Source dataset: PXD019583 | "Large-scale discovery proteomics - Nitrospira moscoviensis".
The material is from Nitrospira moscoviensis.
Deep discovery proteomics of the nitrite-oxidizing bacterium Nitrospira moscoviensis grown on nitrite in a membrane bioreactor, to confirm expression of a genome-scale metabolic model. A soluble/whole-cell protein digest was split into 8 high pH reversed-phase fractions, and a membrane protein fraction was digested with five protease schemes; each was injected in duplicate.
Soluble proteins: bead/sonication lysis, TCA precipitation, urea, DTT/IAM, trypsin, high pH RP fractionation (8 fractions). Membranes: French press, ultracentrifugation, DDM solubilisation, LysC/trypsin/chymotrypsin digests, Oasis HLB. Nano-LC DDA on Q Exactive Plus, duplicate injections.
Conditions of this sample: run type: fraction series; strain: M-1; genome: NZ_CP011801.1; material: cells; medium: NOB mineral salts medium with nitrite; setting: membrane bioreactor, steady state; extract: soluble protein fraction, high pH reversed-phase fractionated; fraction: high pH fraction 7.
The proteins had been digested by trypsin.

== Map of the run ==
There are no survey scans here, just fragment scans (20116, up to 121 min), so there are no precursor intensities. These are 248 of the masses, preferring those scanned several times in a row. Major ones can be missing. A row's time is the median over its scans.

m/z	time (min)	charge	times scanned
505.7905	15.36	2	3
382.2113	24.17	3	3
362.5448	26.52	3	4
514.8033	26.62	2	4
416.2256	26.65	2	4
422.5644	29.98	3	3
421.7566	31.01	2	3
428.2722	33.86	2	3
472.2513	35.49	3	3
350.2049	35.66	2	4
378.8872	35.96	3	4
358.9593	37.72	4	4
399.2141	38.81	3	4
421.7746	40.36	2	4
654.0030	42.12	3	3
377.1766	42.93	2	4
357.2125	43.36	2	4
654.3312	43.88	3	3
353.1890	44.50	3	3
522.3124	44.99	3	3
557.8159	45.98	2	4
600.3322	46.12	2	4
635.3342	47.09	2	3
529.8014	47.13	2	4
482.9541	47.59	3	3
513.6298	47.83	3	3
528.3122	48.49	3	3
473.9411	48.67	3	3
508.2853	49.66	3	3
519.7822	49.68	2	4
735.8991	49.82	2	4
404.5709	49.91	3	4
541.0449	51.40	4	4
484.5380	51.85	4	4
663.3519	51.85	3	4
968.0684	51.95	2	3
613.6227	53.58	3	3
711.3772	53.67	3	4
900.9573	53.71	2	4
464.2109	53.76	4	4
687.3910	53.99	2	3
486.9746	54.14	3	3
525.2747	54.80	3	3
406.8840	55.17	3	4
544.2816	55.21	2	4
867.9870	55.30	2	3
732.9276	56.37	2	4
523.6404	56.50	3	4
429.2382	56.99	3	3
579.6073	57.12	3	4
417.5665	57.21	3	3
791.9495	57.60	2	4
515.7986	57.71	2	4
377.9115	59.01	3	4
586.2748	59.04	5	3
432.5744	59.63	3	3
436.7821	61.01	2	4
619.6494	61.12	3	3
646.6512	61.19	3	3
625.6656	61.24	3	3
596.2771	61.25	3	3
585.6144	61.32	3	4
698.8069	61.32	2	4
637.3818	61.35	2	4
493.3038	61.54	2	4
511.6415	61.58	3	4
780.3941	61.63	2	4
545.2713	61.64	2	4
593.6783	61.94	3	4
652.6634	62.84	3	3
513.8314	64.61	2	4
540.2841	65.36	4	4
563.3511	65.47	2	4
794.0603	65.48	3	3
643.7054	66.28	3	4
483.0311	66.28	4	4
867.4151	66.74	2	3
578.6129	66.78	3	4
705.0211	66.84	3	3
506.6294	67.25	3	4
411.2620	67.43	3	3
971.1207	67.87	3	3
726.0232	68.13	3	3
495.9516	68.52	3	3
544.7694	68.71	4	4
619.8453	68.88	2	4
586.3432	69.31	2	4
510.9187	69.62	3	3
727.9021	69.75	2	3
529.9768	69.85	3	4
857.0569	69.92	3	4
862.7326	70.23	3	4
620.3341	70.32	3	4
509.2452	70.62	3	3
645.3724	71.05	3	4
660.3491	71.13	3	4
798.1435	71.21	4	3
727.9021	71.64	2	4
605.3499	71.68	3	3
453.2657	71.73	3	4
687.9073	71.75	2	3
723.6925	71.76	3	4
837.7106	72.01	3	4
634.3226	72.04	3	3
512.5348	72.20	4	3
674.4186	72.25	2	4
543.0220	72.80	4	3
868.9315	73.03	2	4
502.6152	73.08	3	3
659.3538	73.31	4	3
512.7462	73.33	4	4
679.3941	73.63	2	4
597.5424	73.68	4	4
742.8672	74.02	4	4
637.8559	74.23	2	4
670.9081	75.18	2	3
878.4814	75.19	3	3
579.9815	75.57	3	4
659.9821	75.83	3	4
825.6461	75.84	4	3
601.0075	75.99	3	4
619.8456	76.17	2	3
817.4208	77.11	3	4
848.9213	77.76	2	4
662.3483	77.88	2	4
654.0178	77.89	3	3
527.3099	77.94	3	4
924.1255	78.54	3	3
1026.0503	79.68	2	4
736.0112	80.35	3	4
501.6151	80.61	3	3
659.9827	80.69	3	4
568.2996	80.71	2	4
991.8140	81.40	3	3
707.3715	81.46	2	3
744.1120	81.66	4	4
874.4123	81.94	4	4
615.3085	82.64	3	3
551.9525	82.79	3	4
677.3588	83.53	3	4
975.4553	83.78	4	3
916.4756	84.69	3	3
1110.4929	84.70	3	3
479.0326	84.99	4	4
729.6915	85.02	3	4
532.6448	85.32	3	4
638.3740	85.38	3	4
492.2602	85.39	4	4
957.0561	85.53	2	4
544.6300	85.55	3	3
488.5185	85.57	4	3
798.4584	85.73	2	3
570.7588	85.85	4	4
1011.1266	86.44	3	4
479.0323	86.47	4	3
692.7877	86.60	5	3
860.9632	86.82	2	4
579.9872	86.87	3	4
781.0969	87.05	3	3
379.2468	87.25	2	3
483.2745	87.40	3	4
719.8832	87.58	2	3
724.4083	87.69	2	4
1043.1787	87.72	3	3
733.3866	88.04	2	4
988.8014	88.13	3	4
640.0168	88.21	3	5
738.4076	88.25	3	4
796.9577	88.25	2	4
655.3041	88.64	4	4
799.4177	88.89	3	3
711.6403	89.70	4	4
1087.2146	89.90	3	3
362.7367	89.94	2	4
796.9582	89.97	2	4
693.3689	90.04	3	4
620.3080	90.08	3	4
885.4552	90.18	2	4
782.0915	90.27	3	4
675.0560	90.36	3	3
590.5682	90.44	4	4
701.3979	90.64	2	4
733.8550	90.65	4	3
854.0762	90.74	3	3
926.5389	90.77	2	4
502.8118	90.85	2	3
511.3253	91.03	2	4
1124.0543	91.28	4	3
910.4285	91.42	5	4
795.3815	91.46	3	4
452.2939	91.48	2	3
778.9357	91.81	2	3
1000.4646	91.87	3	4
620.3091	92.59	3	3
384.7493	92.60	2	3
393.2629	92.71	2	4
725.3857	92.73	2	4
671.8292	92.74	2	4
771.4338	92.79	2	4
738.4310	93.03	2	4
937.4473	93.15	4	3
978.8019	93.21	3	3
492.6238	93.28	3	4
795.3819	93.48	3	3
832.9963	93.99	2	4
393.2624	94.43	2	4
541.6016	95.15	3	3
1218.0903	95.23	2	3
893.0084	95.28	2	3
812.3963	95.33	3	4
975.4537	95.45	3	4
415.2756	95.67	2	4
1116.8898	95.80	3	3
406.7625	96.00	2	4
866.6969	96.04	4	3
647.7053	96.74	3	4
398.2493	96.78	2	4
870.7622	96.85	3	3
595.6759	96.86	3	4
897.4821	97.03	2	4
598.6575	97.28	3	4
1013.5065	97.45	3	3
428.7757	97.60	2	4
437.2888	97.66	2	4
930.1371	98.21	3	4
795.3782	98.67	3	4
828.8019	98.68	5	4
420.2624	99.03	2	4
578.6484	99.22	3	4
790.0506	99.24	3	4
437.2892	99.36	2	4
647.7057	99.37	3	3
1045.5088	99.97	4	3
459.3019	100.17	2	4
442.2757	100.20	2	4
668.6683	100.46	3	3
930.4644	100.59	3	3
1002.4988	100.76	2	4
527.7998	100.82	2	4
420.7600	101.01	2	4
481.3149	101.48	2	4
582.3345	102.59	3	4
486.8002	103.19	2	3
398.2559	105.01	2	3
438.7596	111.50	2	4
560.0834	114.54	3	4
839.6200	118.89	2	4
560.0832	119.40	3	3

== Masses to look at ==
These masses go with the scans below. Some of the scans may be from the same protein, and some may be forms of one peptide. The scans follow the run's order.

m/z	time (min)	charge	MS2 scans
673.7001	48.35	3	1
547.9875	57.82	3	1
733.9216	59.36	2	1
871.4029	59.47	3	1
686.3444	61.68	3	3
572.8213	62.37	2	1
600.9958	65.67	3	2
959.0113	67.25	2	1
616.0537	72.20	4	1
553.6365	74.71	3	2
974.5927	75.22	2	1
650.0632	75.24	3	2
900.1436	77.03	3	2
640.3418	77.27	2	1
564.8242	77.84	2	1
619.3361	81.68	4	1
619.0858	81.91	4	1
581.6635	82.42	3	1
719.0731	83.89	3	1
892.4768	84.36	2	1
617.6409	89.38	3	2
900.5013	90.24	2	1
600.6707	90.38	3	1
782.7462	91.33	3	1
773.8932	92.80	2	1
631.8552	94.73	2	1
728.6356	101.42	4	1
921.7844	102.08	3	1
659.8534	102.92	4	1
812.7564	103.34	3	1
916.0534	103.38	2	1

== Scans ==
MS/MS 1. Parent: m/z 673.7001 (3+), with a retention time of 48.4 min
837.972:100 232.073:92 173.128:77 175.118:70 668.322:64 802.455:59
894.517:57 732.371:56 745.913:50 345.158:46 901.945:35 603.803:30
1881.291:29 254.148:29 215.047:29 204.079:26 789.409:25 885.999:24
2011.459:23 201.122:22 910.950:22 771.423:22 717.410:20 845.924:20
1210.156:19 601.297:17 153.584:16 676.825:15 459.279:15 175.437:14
Explained peaks: 175.118 y1, 771.423 y7, 717.410 y12²⁺, 745.913 y13²⁺, 802.455 y14²⁺, 837.972 y15²⁺, 894.517 y16²⁺, 232.073 b2, 345.158 b3, 885.999 y16-NH3²⁺, 204.079 a2
Peptide call: AC[+57.0215]LALGQQLHRPVLTADR - good

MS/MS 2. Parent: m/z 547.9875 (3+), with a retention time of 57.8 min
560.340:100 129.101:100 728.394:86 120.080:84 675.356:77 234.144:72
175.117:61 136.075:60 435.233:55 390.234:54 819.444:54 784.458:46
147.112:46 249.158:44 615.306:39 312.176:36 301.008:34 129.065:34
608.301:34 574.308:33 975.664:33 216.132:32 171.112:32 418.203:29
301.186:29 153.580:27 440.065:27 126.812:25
Explained peaks: 147.112 y1, 234.144 y2, 390.234 y4, 560.340 y6, 129.065 b2, 615.306 b6, 728.394 b7, 129.101 y1-H2O, 216.132 y2-H2O, 784.458 y8-NH3, 301.186 int ATK
Peptide call: GATKEQLLQLGLGVSK - good

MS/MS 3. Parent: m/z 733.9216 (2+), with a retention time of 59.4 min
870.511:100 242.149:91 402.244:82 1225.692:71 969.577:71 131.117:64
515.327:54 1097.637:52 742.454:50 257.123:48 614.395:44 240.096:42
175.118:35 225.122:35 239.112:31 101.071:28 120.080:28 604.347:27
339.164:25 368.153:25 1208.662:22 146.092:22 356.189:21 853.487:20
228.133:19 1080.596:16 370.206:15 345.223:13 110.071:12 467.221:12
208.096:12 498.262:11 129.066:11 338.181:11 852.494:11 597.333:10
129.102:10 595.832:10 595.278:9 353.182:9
Explained peaks: 175.118 y1, 345.223 y3, 402.244 y4, 515.327 y5, 614.395 y6, 742.454 y7, 870.511 y8, 969.577 y9, 1097.637 y10, 1225.692 y11, 242.149 b2, 370.206 b3, 498.262 b4, 597.333 b5, 853.487 y8-NH3, 1208.662 y11-NH3, 225.122 b2-NH3, 353.182 b3-NH3, 228.133 int QV, 257.123 int QQ, 356.189 int QQV, 101.071 imm. Q
Peptide call: LQQQVQQVIGGLR - firm

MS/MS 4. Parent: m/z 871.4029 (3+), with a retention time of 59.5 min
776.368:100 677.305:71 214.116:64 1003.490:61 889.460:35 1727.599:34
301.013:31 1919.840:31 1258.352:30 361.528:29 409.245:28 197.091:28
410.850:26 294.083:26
Explained peaks: 677.305 y6, 776.368 y7, 889.460 y8, 1003.490 y9, 214.116 b2, 197.091 b2-NH3
Peptide call: VNPEGKYDQEYTNANIVEQGMGR - tentative

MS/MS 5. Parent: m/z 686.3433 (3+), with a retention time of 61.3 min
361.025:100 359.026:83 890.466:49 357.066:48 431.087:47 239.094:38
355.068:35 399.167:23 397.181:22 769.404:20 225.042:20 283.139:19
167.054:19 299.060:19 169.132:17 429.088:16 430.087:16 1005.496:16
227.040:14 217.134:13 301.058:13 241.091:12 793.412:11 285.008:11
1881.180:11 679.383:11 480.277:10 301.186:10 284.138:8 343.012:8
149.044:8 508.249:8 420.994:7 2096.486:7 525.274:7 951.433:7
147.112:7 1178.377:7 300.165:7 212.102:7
Explained peaks: 147.112 y1, 480.277 y4, 679.383 y6, 793.412 y7, 890.466 y8, 1005.496 y9, 769.404 b7, 217.134 a2
Peptide call: LMKPNANPWDPNAQGYLK - good

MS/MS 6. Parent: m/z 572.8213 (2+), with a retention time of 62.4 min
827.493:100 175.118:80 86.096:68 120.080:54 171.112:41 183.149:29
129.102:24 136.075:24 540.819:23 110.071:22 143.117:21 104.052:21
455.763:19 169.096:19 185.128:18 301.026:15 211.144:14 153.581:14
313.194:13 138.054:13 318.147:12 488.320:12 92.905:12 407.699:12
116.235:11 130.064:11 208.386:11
Explained peaks: 175.118 y1, 488.320 y4, 827.493 y7, 171.112 b2, 318.147 b3, 143.117 a2, 540.819 prec-CH4SO²⁺, 183.149 int PL-CO, 211.144 int PL, 86.096 imm. L/I, 104.052 imm. M
Peptide call: VAM[+15.9949]PLESLLR - good

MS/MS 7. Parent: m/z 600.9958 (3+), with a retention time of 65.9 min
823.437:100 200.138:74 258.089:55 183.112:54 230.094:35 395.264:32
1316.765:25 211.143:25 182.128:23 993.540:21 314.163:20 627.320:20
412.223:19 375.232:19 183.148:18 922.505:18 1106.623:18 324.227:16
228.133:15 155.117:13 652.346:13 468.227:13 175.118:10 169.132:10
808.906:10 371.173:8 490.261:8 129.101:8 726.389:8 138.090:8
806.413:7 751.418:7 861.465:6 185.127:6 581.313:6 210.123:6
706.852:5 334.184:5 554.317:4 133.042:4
Explained peaks: 175.118 y1, 375.232 y3, 490.261 y4, 627.320 y5, 314.163 y5²⁺, 726.389 y6, 823.437 y7, 412.223 y7²⁺, 922.505 y8, 993.540 y9, 1106.623 y10, 1316.765 y12, 228.133 b2, 806.413 y7-NH3, 210.123 b2-H2O, 861.465 b8-H2O, 200.138 a2, 183.148 int PL-CO, 185.127 int LA, 211.143 int PL, 230.094 int PC[+57.0215]-CO, 258.089 int PC[+57.0215], 324.227 int PLL, 334.184 int PVH, 371.173 int C[+57.0215]PL, 395.264 int PLLA, 468.227 int PC[+57.0215]PL, 581.313 int PC[+57.0215]PLL, 652.346 int PC[+57.0215]PLLA, 133.042 imm. C(cam)
Peptide call: QVPC[+57.0215]PLLAVPVHDSLR - firm

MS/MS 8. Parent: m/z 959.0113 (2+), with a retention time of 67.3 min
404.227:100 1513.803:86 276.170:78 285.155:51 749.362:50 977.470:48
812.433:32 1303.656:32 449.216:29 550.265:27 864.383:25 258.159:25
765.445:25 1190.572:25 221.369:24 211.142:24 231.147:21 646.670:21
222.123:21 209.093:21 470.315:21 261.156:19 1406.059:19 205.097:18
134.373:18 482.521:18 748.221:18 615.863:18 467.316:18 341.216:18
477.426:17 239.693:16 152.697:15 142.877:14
Explained peaks: 261.156 y2, 449.216 y4, 550.265 y5, 749.362 y7, 864.383 y8, 977.470 y9, 1190.572 y11, 1303.656 y12, 1513.803 y14, 276.170 b2, 404.227 b3, 812.433 y15-H2O²⁺, 258.159 b2-H2O, 211.142 int PI, 341.216 int ILN
Peptide call: FKQPILNVLDAQTGMNK - firm

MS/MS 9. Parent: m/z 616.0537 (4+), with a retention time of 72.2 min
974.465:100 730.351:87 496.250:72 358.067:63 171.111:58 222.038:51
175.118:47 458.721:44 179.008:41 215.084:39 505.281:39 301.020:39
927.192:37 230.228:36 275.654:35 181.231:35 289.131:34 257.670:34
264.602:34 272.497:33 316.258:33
Explained peaks: 175.118 y1, 496.250 y4, 730.351 y6, 974.465 y8, 171.111 b2
Peptide call: GLATIAHQNLTGHGDPFSFTYGR with an M+1 precursor - tentative

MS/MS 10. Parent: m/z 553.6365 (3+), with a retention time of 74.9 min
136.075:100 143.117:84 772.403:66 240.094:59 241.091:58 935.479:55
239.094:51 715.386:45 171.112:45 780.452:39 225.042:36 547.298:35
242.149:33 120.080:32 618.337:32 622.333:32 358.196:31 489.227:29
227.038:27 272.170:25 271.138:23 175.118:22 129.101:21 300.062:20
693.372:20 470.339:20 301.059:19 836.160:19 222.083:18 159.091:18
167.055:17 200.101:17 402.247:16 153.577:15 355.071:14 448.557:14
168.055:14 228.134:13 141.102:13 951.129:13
Explained peaks: 175.118 y1, 272.170 y2, 547.298 y4, 618.337 y5, 715.386 y6, 358.196 y6²⁺, 772.403 y7, 935.479 y8, 171.112 b2, 242.149 b3, 143.117 a2, 200.101 int AQ, 228.134 int QV, 271.138 int AAQ, 120.080 imm. F, 136.075 imm. Y
Peptide call: GLAAAQVLYGPAFQPR - firm

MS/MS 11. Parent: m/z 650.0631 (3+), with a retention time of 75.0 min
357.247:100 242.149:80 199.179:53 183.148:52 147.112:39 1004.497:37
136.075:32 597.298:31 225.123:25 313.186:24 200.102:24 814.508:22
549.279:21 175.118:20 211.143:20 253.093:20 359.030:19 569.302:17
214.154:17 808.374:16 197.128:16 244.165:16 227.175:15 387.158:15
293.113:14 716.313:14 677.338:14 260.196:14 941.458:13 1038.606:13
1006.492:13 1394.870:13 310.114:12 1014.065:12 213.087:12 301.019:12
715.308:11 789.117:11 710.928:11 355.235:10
Explained peaks: 147.112 y1, 260.196 y2, 357.247 y3, 814.508 y8, 1394.870 y13, 242.149 b2, 355.235 b3, 1038.606 y10-H2O, 225.123 b2-NH3, 214.154 a2, 313.186 int QLA
Peptide call: IQLAQPIKELGTVTVPIK - good
Probable second peptide in the scan: LLYELGHDPVMQLTC[+57.0215]R, 3+, precursor 648.99. Ions: 175.118 y1, 227.175 b2, 549.279 y4, 677.338 y5, 808.374 y6, 1004.497 y8

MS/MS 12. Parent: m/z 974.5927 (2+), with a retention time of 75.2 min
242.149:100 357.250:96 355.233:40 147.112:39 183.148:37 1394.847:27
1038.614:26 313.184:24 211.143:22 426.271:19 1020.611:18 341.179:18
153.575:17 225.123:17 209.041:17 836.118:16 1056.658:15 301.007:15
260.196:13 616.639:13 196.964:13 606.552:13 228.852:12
Same neutral mass as scan 11, at another charge and at about the same time. Shared peaks include scan 11's b2, b3, y1, y2, y3 and y13.
Explained peaks: 147.112 y1, 260.196 y2, 357.250 y3, 1394.847 y13, 242.149 b2, 355.233 b3, 426.271 b4, 1038.614 y10-H2O, 225.123 b2-NH3, 183.148 int PI-CO, 211.143 int PI, 313.184 int QLA
Peptide call: IQLAQPIKELGTVTVPIK - good

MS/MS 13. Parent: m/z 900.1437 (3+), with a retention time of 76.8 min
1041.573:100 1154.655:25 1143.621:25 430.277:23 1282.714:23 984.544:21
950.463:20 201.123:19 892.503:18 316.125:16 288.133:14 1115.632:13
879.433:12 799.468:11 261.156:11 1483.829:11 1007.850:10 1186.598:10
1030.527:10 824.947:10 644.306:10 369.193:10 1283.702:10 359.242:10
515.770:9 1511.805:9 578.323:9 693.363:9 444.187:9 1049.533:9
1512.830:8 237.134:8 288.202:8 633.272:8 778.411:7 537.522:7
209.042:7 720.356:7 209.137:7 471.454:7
Explained peaks: none
Peptide call: unassigned

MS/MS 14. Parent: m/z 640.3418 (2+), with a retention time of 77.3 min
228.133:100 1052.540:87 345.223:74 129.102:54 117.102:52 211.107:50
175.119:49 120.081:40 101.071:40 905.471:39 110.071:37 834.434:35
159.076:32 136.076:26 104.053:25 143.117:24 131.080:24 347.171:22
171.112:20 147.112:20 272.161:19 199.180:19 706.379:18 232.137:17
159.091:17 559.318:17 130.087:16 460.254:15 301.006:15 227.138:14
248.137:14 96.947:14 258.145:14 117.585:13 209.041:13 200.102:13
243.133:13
Explained peaks: 175.119 y1, 232.137 y2, 345.223 y3, 460.254 y4, 559.318 y5, 706.379 y6, 834.434 y7, 905.471 y8, 1052.540 y9, 228.133 b2, 211.107 b2-NH3, 143.117 int LG-CO, 171.112 int LG, 200.102 int AQ, 347.171 int QFA, 101.071 imm. Q, 120.081 imm. F
Peptide call: VQFAQFVDLGR - firm

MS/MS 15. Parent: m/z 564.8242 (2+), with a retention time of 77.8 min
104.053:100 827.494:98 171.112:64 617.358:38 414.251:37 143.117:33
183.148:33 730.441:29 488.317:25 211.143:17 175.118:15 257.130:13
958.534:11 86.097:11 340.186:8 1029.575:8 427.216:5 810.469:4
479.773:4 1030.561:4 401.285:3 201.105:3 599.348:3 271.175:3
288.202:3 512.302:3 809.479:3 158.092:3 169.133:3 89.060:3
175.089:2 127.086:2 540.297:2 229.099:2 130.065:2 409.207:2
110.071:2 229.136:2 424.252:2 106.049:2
Against scan 6, this peptide measures about 15.99 Da lighter. Recurring here: that scan's b2, y1, y4 and y7.
Explained peaks: 175.118 y1, 288.202 y2, 401.285 y3, 488.317 y4, 617.358 y5, 730.441 y6, 827.494 y7, 414.251 y7²⁺, 958.534 y8, 479.773 y8²⁺, 1029.575 y9, 171.112 b2, 158.092 y1-NH3, 271.175 y2-NH3, 599.348 y5-H2O, 809.479 y7-H2O, 810.469 y7-NH3, 143.117 a2, 183.148 int PL-CO, 201.105 int MP-CO, 211.143 int PL, 229.099 int MP, 340.186 int PLE, 427.216 int PLES, 540.297 int PLESL, 86.097 imm. L/I, 104.053 imm. M
Peptide call: VAMPLESLLR - firm

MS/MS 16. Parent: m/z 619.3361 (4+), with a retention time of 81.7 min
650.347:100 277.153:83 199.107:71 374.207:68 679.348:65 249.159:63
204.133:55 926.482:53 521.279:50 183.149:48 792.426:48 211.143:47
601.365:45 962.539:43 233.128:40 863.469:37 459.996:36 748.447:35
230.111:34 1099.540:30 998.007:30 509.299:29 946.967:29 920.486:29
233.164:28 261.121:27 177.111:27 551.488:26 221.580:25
Explained peaks: 204.133 y2, 926.482 y10, 650.347 y13²⁺, 863.469 y17²⁺, 679.348 y19³⁺, 601.365 b5, 748.447 b6, 211.143 b2-NH3, 374.207 int PIY, 521.279 int PIYF
Peptide call: KVPIYFVTPEPYIGHMGLAGVGK with an M+1 precursor - good

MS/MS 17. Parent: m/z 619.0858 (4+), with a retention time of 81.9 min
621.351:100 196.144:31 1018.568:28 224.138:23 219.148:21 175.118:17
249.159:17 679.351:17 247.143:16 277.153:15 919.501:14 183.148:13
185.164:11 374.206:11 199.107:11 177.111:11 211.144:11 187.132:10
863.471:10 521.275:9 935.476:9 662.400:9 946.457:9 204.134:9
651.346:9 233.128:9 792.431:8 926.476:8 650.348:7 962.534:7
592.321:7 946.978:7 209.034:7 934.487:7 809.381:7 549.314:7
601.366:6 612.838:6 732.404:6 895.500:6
Explained peaks: 204.134 y2, 732.404 y8, 926.476 y10, 650.348 y13²⁺, 679.351 y19³⁺, 601.366 b5, 211.144 b2-NH3
Peptide call: KVPIYFVTPEPYIGHMGLAGVGK - good

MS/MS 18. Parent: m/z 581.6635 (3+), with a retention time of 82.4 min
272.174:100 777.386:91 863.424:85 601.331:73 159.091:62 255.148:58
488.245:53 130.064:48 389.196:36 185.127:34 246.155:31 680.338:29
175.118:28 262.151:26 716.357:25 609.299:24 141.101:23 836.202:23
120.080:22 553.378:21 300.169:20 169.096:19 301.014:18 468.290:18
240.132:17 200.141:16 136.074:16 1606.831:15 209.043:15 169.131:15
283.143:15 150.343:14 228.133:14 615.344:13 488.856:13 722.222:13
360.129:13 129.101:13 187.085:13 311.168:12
Explained peaks: 175.118 y1, 246.155 y2, 609.299 y5, 680.338 y6, 777.386 y7, 389.196 y7²⁺, 185.127 b2, 228.133 int IGG, 240.132 int PAA, 136.074 imm. Y
Peptide call: IAIIGASIGGLPAAYEAR - good
Probable second peptide in the scan: WLFDIPESR, 2+, precursor 581.80. Ions: 262.151 y2, 300.169 b2, 488.245 y4, 601.331 y5, 716.357 y6, 863.424 y7

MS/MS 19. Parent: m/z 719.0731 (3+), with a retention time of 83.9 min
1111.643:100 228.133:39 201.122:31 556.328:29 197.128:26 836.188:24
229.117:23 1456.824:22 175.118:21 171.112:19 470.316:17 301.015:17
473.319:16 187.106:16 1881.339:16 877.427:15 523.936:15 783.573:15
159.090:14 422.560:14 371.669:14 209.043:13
Explained peaks: 175.118 y1, 473.319 y4, 1111.643 y10, 556.328 y10²⁺, 1456.824 y13, 171.112 b2, 228.133 b3, 187.106 int VS, 201.122 int LD-CO, 229.117 int LD
Peptide call: AVGITAVSPTFPALELDVAKR - good

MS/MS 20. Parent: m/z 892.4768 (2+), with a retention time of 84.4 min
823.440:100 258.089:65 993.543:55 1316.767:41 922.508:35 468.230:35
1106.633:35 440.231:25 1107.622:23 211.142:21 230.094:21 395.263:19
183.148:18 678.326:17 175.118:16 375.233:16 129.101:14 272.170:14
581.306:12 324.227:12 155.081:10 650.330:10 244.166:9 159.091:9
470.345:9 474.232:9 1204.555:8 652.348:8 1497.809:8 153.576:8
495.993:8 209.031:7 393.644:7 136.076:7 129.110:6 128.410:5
Against scan 7, this peptide measures about 17.03 Da lighter. The peaks in common include scan 7's y1, y3, y7, y8, y9, y10 and y12.
Explained peaks: 175.118 y1, 375.233 y3, 823.440 y7, 922.508 y8, 993.543 y9, 1106.633 y10, 1316.767 y12, 678.326 b6, 650.330 a6, 183.148 int PL-CO, 211.142 int PL, 230.094 int PC[+57.0215]-CO, 258.089 int PC[+57.0215], 324.227 int PLL, 395.263 int PLLA, 581.306 int PC[+57.0215]PLL, 652.348 int PC[+57.0215]PLLA
Peptide call: [-17.0265]-QVPC[+57.0215]PLLAVPVHDSLR - good

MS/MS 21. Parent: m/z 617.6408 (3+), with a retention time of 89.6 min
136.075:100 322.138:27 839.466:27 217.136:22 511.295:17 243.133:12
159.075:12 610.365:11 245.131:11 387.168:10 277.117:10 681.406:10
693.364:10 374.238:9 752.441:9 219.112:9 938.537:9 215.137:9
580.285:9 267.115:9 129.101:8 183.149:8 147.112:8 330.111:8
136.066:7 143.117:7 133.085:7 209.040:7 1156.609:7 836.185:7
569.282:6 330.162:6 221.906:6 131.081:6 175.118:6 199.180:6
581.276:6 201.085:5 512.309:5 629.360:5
Explained peaks: 147.112 y1, 374.238 y3, 511.295 y4, 610.365 y5, 681.406 y6, 752.441 y7, 839.466 y8, 938.537 y9, 1156.609 y11, 159.075 b2, 322.138 b3, 129.101 y1-H2O, 131.081 a2, 215.137 int IE-CO, 217.136 int MI-CO, 243.133 int IE, 245.131 int MI, 330.162 int IES, 136.075 imm. Y
Peptide call: TGYMIESMVSAAVHNIK - firm

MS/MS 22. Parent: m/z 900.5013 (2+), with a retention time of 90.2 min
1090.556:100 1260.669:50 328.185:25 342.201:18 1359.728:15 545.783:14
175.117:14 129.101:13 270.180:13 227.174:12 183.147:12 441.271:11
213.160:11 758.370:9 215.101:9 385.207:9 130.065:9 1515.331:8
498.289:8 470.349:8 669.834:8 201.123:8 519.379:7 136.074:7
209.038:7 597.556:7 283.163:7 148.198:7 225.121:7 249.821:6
Explained peaks: 175.117 y1, 1090.556 y10, 545.783 y10²⁺, 1260.669 y12, 1359.728 y13, 215.101 b2, 328.185 b3, 441.271 b4, 201.123 int TV, 213.160 int LV, 227.174 int IL, 270.180 int LVG, 342.201 int DIL
Peptide call: VDILVGLPTFNNAATVR - good

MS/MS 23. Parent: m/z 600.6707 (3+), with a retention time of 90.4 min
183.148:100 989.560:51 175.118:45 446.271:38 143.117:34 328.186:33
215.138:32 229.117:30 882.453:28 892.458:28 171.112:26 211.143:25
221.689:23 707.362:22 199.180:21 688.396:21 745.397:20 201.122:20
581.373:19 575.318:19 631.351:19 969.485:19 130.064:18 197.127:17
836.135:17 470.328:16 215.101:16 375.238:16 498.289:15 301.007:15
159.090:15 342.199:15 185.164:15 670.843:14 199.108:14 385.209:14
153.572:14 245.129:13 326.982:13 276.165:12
The same neutral mass as scan 22, in a different charge state and at about the same time. Shared peaks include that scan's b2, b3 and y1.
Explained peaks: 175.118 y1, 375.238 y3, 446.271 y4, 631.351 y6, 745.397 y7, 892.458 y8, 215.101 b2, 328.186 b3, 342.199 int DIL
Peptide call: VDILVGLPTFNNAATVR - firm

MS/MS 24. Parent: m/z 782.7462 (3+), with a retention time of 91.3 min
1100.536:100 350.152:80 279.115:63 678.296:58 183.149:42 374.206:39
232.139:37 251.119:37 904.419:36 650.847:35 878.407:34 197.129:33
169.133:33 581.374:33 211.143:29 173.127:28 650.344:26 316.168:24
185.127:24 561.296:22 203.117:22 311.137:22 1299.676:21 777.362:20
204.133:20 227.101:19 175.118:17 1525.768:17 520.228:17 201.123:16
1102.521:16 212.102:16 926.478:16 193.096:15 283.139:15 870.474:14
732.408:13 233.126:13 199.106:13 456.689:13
Explained peaks: 204.133 y2, 732.408 y8, 926.478 y10, 1299.676 y13, 650.344 y13²⁺, 1525.768 y15, 197.129 b2, 169.133 a2, 650.847 y13²⁺ iso1
Peptide call: VPIYFVTPEPYIGHMGLAGVGK with an M+1 precursor - good

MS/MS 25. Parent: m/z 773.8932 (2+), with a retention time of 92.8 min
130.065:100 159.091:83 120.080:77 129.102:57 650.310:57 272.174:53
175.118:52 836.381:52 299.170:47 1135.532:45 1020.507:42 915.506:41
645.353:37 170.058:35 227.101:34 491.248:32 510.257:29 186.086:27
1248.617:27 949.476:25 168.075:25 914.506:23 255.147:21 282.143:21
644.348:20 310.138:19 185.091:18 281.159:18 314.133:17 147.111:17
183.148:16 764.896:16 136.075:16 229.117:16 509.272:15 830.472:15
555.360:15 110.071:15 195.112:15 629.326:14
Explained peaks: 175.118 y1, 650.310 y6, 836.381 y7, 949.476 y8, 1020.507 y9, 1135.532 y10, 1248.617 y11, 186.086 b2, 299.170 b3, 168.075 b2-H2O, 281.159 b3-H2O, 282.143 b3-NH3, 509.272 b5-H2O, 510.257 b5-NH3, 229.117 int LD, 159.091 imm. W
Peptide call: QGLLDALWGSTTER - firm

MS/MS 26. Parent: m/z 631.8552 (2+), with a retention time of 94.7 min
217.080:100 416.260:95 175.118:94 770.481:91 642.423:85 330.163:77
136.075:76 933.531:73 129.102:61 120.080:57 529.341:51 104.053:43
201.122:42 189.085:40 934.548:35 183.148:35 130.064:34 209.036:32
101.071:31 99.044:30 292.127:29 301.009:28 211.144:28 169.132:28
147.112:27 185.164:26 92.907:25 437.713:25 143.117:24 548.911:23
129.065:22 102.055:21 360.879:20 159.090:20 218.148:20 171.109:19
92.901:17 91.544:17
Explained peaks: 175.118 y1, 416.260 y4, 529.341 y5, 642.423 y6, 770.481 y7, 217.080 b2, 330.163 b3, 189.085 a2, 129.065 int GA, 143.117 int LG-CO, 171.109 int LG, 292.127 int YQ, 101.071 imm. Q, 136.075 imm. Y
Peptide call: TDLYQLLGAIR - firm

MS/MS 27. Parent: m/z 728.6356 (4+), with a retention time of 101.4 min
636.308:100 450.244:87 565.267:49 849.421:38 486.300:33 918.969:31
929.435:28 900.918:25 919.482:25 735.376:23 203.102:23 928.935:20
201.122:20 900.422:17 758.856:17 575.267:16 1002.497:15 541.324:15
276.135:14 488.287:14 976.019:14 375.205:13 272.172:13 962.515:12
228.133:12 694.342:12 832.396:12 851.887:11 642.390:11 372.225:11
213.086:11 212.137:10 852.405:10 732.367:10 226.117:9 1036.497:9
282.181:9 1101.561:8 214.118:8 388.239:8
Explained peaks: 450.244 y4, 565.267 y5, 636.308 y6, 735.376 y7, 849.421 y8, 962.515 y9, 276.135 b2, 375.205 b3, 488.287 b4, 918.969 b17²⁺, 832.396 y8-NH3, 212.137 b2-CH4SO, 214.118 int NV, 228.133 int IN
Peptide call: M[+15.9949]KVILQETLEGVGHLGDLINVADGFAR - good

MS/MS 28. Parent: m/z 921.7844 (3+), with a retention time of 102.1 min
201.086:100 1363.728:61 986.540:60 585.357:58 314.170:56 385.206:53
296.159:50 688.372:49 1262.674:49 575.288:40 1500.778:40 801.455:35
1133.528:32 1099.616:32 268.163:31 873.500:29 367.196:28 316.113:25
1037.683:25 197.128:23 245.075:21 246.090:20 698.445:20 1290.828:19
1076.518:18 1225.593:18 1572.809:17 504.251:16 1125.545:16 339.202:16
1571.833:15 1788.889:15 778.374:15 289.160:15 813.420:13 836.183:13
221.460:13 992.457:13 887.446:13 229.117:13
Explained peaks: 289.160 y2, 504.251 y4, 575.288 y5, 688.372 y6, 801.455 y7, 986.540 y9, 1099.616 y10, 1262.674 y11, 1363.728 y12, 1500.778 y13, 1571.833 y14, 1133.528 y20²⁺, 1225.593 y22²⁺, 201.086 b2, 314.170 b3, 385.206 b4, 296.159 b3-H2O, 367.196 b4-H2O, 229.117 int ID, 245.075 int DE, 316.113 int DEA
Peptide call: EAIAIDEAYSEAHTYLGQILASQNR - firm

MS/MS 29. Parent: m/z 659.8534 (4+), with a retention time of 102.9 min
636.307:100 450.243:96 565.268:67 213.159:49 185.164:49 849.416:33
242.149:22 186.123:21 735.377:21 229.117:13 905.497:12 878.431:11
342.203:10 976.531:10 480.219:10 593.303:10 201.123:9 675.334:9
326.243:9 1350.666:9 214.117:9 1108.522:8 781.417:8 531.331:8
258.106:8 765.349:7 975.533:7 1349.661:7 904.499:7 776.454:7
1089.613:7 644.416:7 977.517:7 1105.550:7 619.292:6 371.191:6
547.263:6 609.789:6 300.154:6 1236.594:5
Compared with scan 27, the neutral mass is about 275.13 Da lighter. Shared peaks include that scan's y4, y5, y6, y7 and y8. Moved by the same mass, divided by the ion's charge: scan 27's b4 to 213.159 (b2 here), b17²⁺ to 781.417 (b15²⁺ here).
Explained peaks: 450.243 y4, 565.268 y5, 636.307 y6, 735.377 y7, 849.416 y8, 213.159 b2, 326.243 b3, 781.417 b15²⁺, 547.263 y5-H2O, 185.164 a2, 186.123 int NV-CO, 201.123 int DL-CO, 214.117 int NV, 229.117 int DL, 242.149 int LQ, 258.106 int QE, 300.154 int LEG, 342.203 int DLI, 371.191 int LQE
Peptide call: VILQETLEGVGHLGDLINVADGFAR - good

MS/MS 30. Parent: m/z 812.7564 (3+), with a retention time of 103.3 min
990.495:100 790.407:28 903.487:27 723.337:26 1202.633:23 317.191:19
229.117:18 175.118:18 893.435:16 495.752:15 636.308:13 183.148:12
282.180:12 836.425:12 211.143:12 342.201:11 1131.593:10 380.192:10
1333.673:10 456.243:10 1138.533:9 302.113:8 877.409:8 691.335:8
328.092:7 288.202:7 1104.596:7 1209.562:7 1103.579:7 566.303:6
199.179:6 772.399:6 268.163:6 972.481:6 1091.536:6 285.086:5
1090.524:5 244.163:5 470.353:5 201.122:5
Explained peaks: 175.118 y1, 317.191 y3, 636.308 y6, 723.337 y7, 836.425 y8, 893.435 y9, 990.495 y10, 495.752 y10²⁺, 1103.579 y11, 380.192 b3, 691.335 b6, 790.407 b7, 903.487 b8, 1131.593 b10, 566.303 b10²⁺, 1202.633 b11, 1333.673 b12, 772.399 b14²⁺, 972.481 y10-H2O, 183.148 int LP-CO, 201.122 int LS, 211.143 int LP, 229.117 int LD, 268.163 int LPG, 342.201 int LLD
Peptide call: ELHPDVVLLDAMLPGLSGFDAAR - firm

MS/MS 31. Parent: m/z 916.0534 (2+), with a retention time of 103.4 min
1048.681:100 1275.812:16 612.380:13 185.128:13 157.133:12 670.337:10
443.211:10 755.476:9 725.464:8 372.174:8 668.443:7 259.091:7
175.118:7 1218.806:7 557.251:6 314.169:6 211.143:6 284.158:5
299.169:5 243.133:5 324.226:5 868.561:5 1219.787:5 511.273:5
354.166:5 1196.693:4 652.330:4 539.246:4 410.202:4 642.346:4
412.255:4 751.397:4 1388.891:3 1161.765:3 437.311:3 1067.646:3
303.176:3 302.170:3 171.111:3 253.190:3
Explained peaks: 175.118 y1, 303.176 y3, 612.380 y6, 725.464 y7, 1048.681 y10, 1161.765 y11, 1275.812 y13, 1388.891 y14, 185.128 b2, 314.169 b3, 443.211 b4, 670.337 b7, 652.330 b7-H2O, 157.133 a2, 642.346 a7, 171.111 int LG, 211.143 int IP, 243.133 int IE, 259.091 int EE, 324.226 int IPL, 354.166 int IEE-H2O, 372.174 int IEE, 437.311 int IPLI
Peptide call: AIEELGGIPLILPLVAGR - firm

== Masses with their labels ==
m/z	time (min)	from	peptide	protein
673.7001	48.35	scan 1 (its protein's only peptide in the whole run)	AC[+57.0215]LALGQQLHRPVLTADR	PIN domain-containing protein (A0A0K2GEP3) (rests on one peptide)
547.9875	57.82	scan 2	GATKEQLLQLGLGVSK	Putative Universal stress protein (A0A0K2GEL7)
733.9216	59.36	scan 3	LQQQVQQVIGGLR	Uncharacterized protein (A0A0K2G9G4)
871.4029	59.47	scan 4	VNPEGKYDQEYTNANIVEQGMGR (uncertain)	Putative monohem cytochrome c (A0A0K2GGE8), if the peptide is right
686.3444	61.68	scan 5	LMKPNANPWDPNAQGYLK	Putative monohem cytochrome c (A0A0K2GGE8)
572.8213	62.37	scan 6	VAM[+15.9949]PLESLLR	Uncharacterized protein (A0A0K2G9G4)
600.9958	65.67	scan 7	QVPC[+57.0215]PLLAVPVHDSLR	Putative Universal stress protein (A0A0K2GEL7)
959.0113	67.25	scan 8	FKQPILNVLDAQTGMNK	Putative monohem cytochrome c (A0A0K2GGE8)
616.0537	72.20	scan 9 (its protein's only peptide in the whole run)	GLATIAHQNLTGHGDPFSFTYGR with an M+1 precursor (uncertain)	Putative Surface antigen (D15) (A0A0K2GEB4), if the peptide is right (rests on one peptide)
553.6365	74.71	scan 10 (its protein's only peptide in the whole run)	GLAAAQVLYGPAFQPR	Nucleotidyl transferase AbiEii/AbiGii toxin family protein (A0A0K2GJ99) (rests on one peptide)
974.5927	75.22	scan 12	IQLAQPIKELGTVTVPIK	rplI
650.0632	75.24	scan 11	IQLAQPIKELGTVTVPIK	rplI
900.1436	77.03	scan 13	unknown	-
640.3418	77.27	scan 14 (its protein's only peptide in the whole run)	VQFAQFVDLGR	Putative Surface antigen (D15) (A0A0K2GEB4) (rests on one peptide)
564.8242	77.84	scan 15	VAMPLESLLR	Uncharacterized protein (A0A0K2G9G4)
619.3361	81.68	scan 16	KVPIYFVTPEPYIGHMGLAGVGK with an M+1 precursor	sqr
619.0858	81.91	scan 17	KVPIYFVTPEPYIGHMGLAGVGK	sqr
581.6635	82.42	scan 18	IAIIGASIGGLPAAYEAR	sqr
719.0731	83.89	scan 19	AVGITAVSPTFPALELDVAKR	Asparagine synthetase domain-containing protein (A0A0K2GHW5)
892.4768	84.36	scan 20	[-17.0265]-QVPC[+57.0215]PLLAVPVHDSLR	Putative Universal stress protein (A0A0K2GEL7)
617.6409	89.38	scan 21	TGYMIESMVSAAVHNIK	sqr
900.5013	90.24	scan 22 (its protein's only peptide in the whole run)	VDILVGLPTFNNAATVR	Glycosyl transferase, family 2 (A0A0K2GHC9) (rests on one peptide)
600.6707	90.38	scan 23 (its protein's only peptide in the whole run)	VDILVGLPTFNNAATVR	Glycosyl transferase, family 2 (A0A0K2GHC9) (rests on one peptide)
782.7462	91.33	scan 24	VPIYFVTPEPYIGHMGLAGVGK with an M+1 precursor	sqr
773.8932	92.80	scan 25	QGLLDALWGSTTER	Putative Universal stress protein (A0A0K2GEL7)
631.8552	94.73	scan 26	TDLYQLLGAIR	Asparagine synthetase domain-containing protein (A0A0K2GHW5)
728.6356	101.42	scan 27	M[+15.9949]KVILQETLEGVGHLGDLINVADGFAR	rplI
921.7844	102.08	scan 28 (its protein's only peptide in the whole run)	EAIAIDEAYSEAHTYLGQILASQNR	Putative Type IV pilus biogenesis/stability protein PilW (A0A0K2GGJ3) (rests on one peptide)
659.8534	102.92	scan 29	VILQETLEGVGHLGDLINVADGFAR	rplI
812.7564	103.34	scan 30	ELHPDVVLLDAMLPGLSGFDAAR	Response regulator, LuxR family (A0A0K2GED7)
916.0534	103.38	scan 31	AIEELGGIPLILPLVAGR	gamma-glutamyl-gamma-aminobutyrate hydrolase (A0A0K2G6R9)

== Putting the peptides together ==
- Scans 2, 7, 20 and 25: 3 peptides of Putative Universal stress protein (NITMOv2_2991, A0A0K2GEL7). These scans cover residues 76-91, 256-269 and 273-288 of its 296 residues.
- Scans 3, 6 and 15: 2 peptides of Uncharacterized protein (NITMOv2_1149, A0A0K2G9G4). These scans cover residues 76-98 of its 115 residues.
- Scans 5 and 8: 2 peptides of Putative monohem cytochrome c (NITMOv2_3641, A0A0K2GGE8). These scans cover residues 123-139 and 223-240 of its 345 residues. Scan 4 may belong here too.
- Scans 11, 12, 27 and 29: 3 peptides of Large ribosomal subunit protein bL9 (rplI, A0A0K2G6G8). These scans cover residues 1-27 and 114-131 of its 158 residues.
- Scans 16, 17, 18, 21 and 24: 4 peptides of Sulfide-quinone reductase (sqr, A0A0K2GHC5). These scans cover residues 4-21, 181-203 and 309-325 of its 415 residues.
- Scans 19 and 26: 2 peptides of Asparagine synthetase domain-containing protein (NITMOv2_4178, A0A0K2GHW5). These scans cover residues 48-68 and 103-113 of its 269 residues.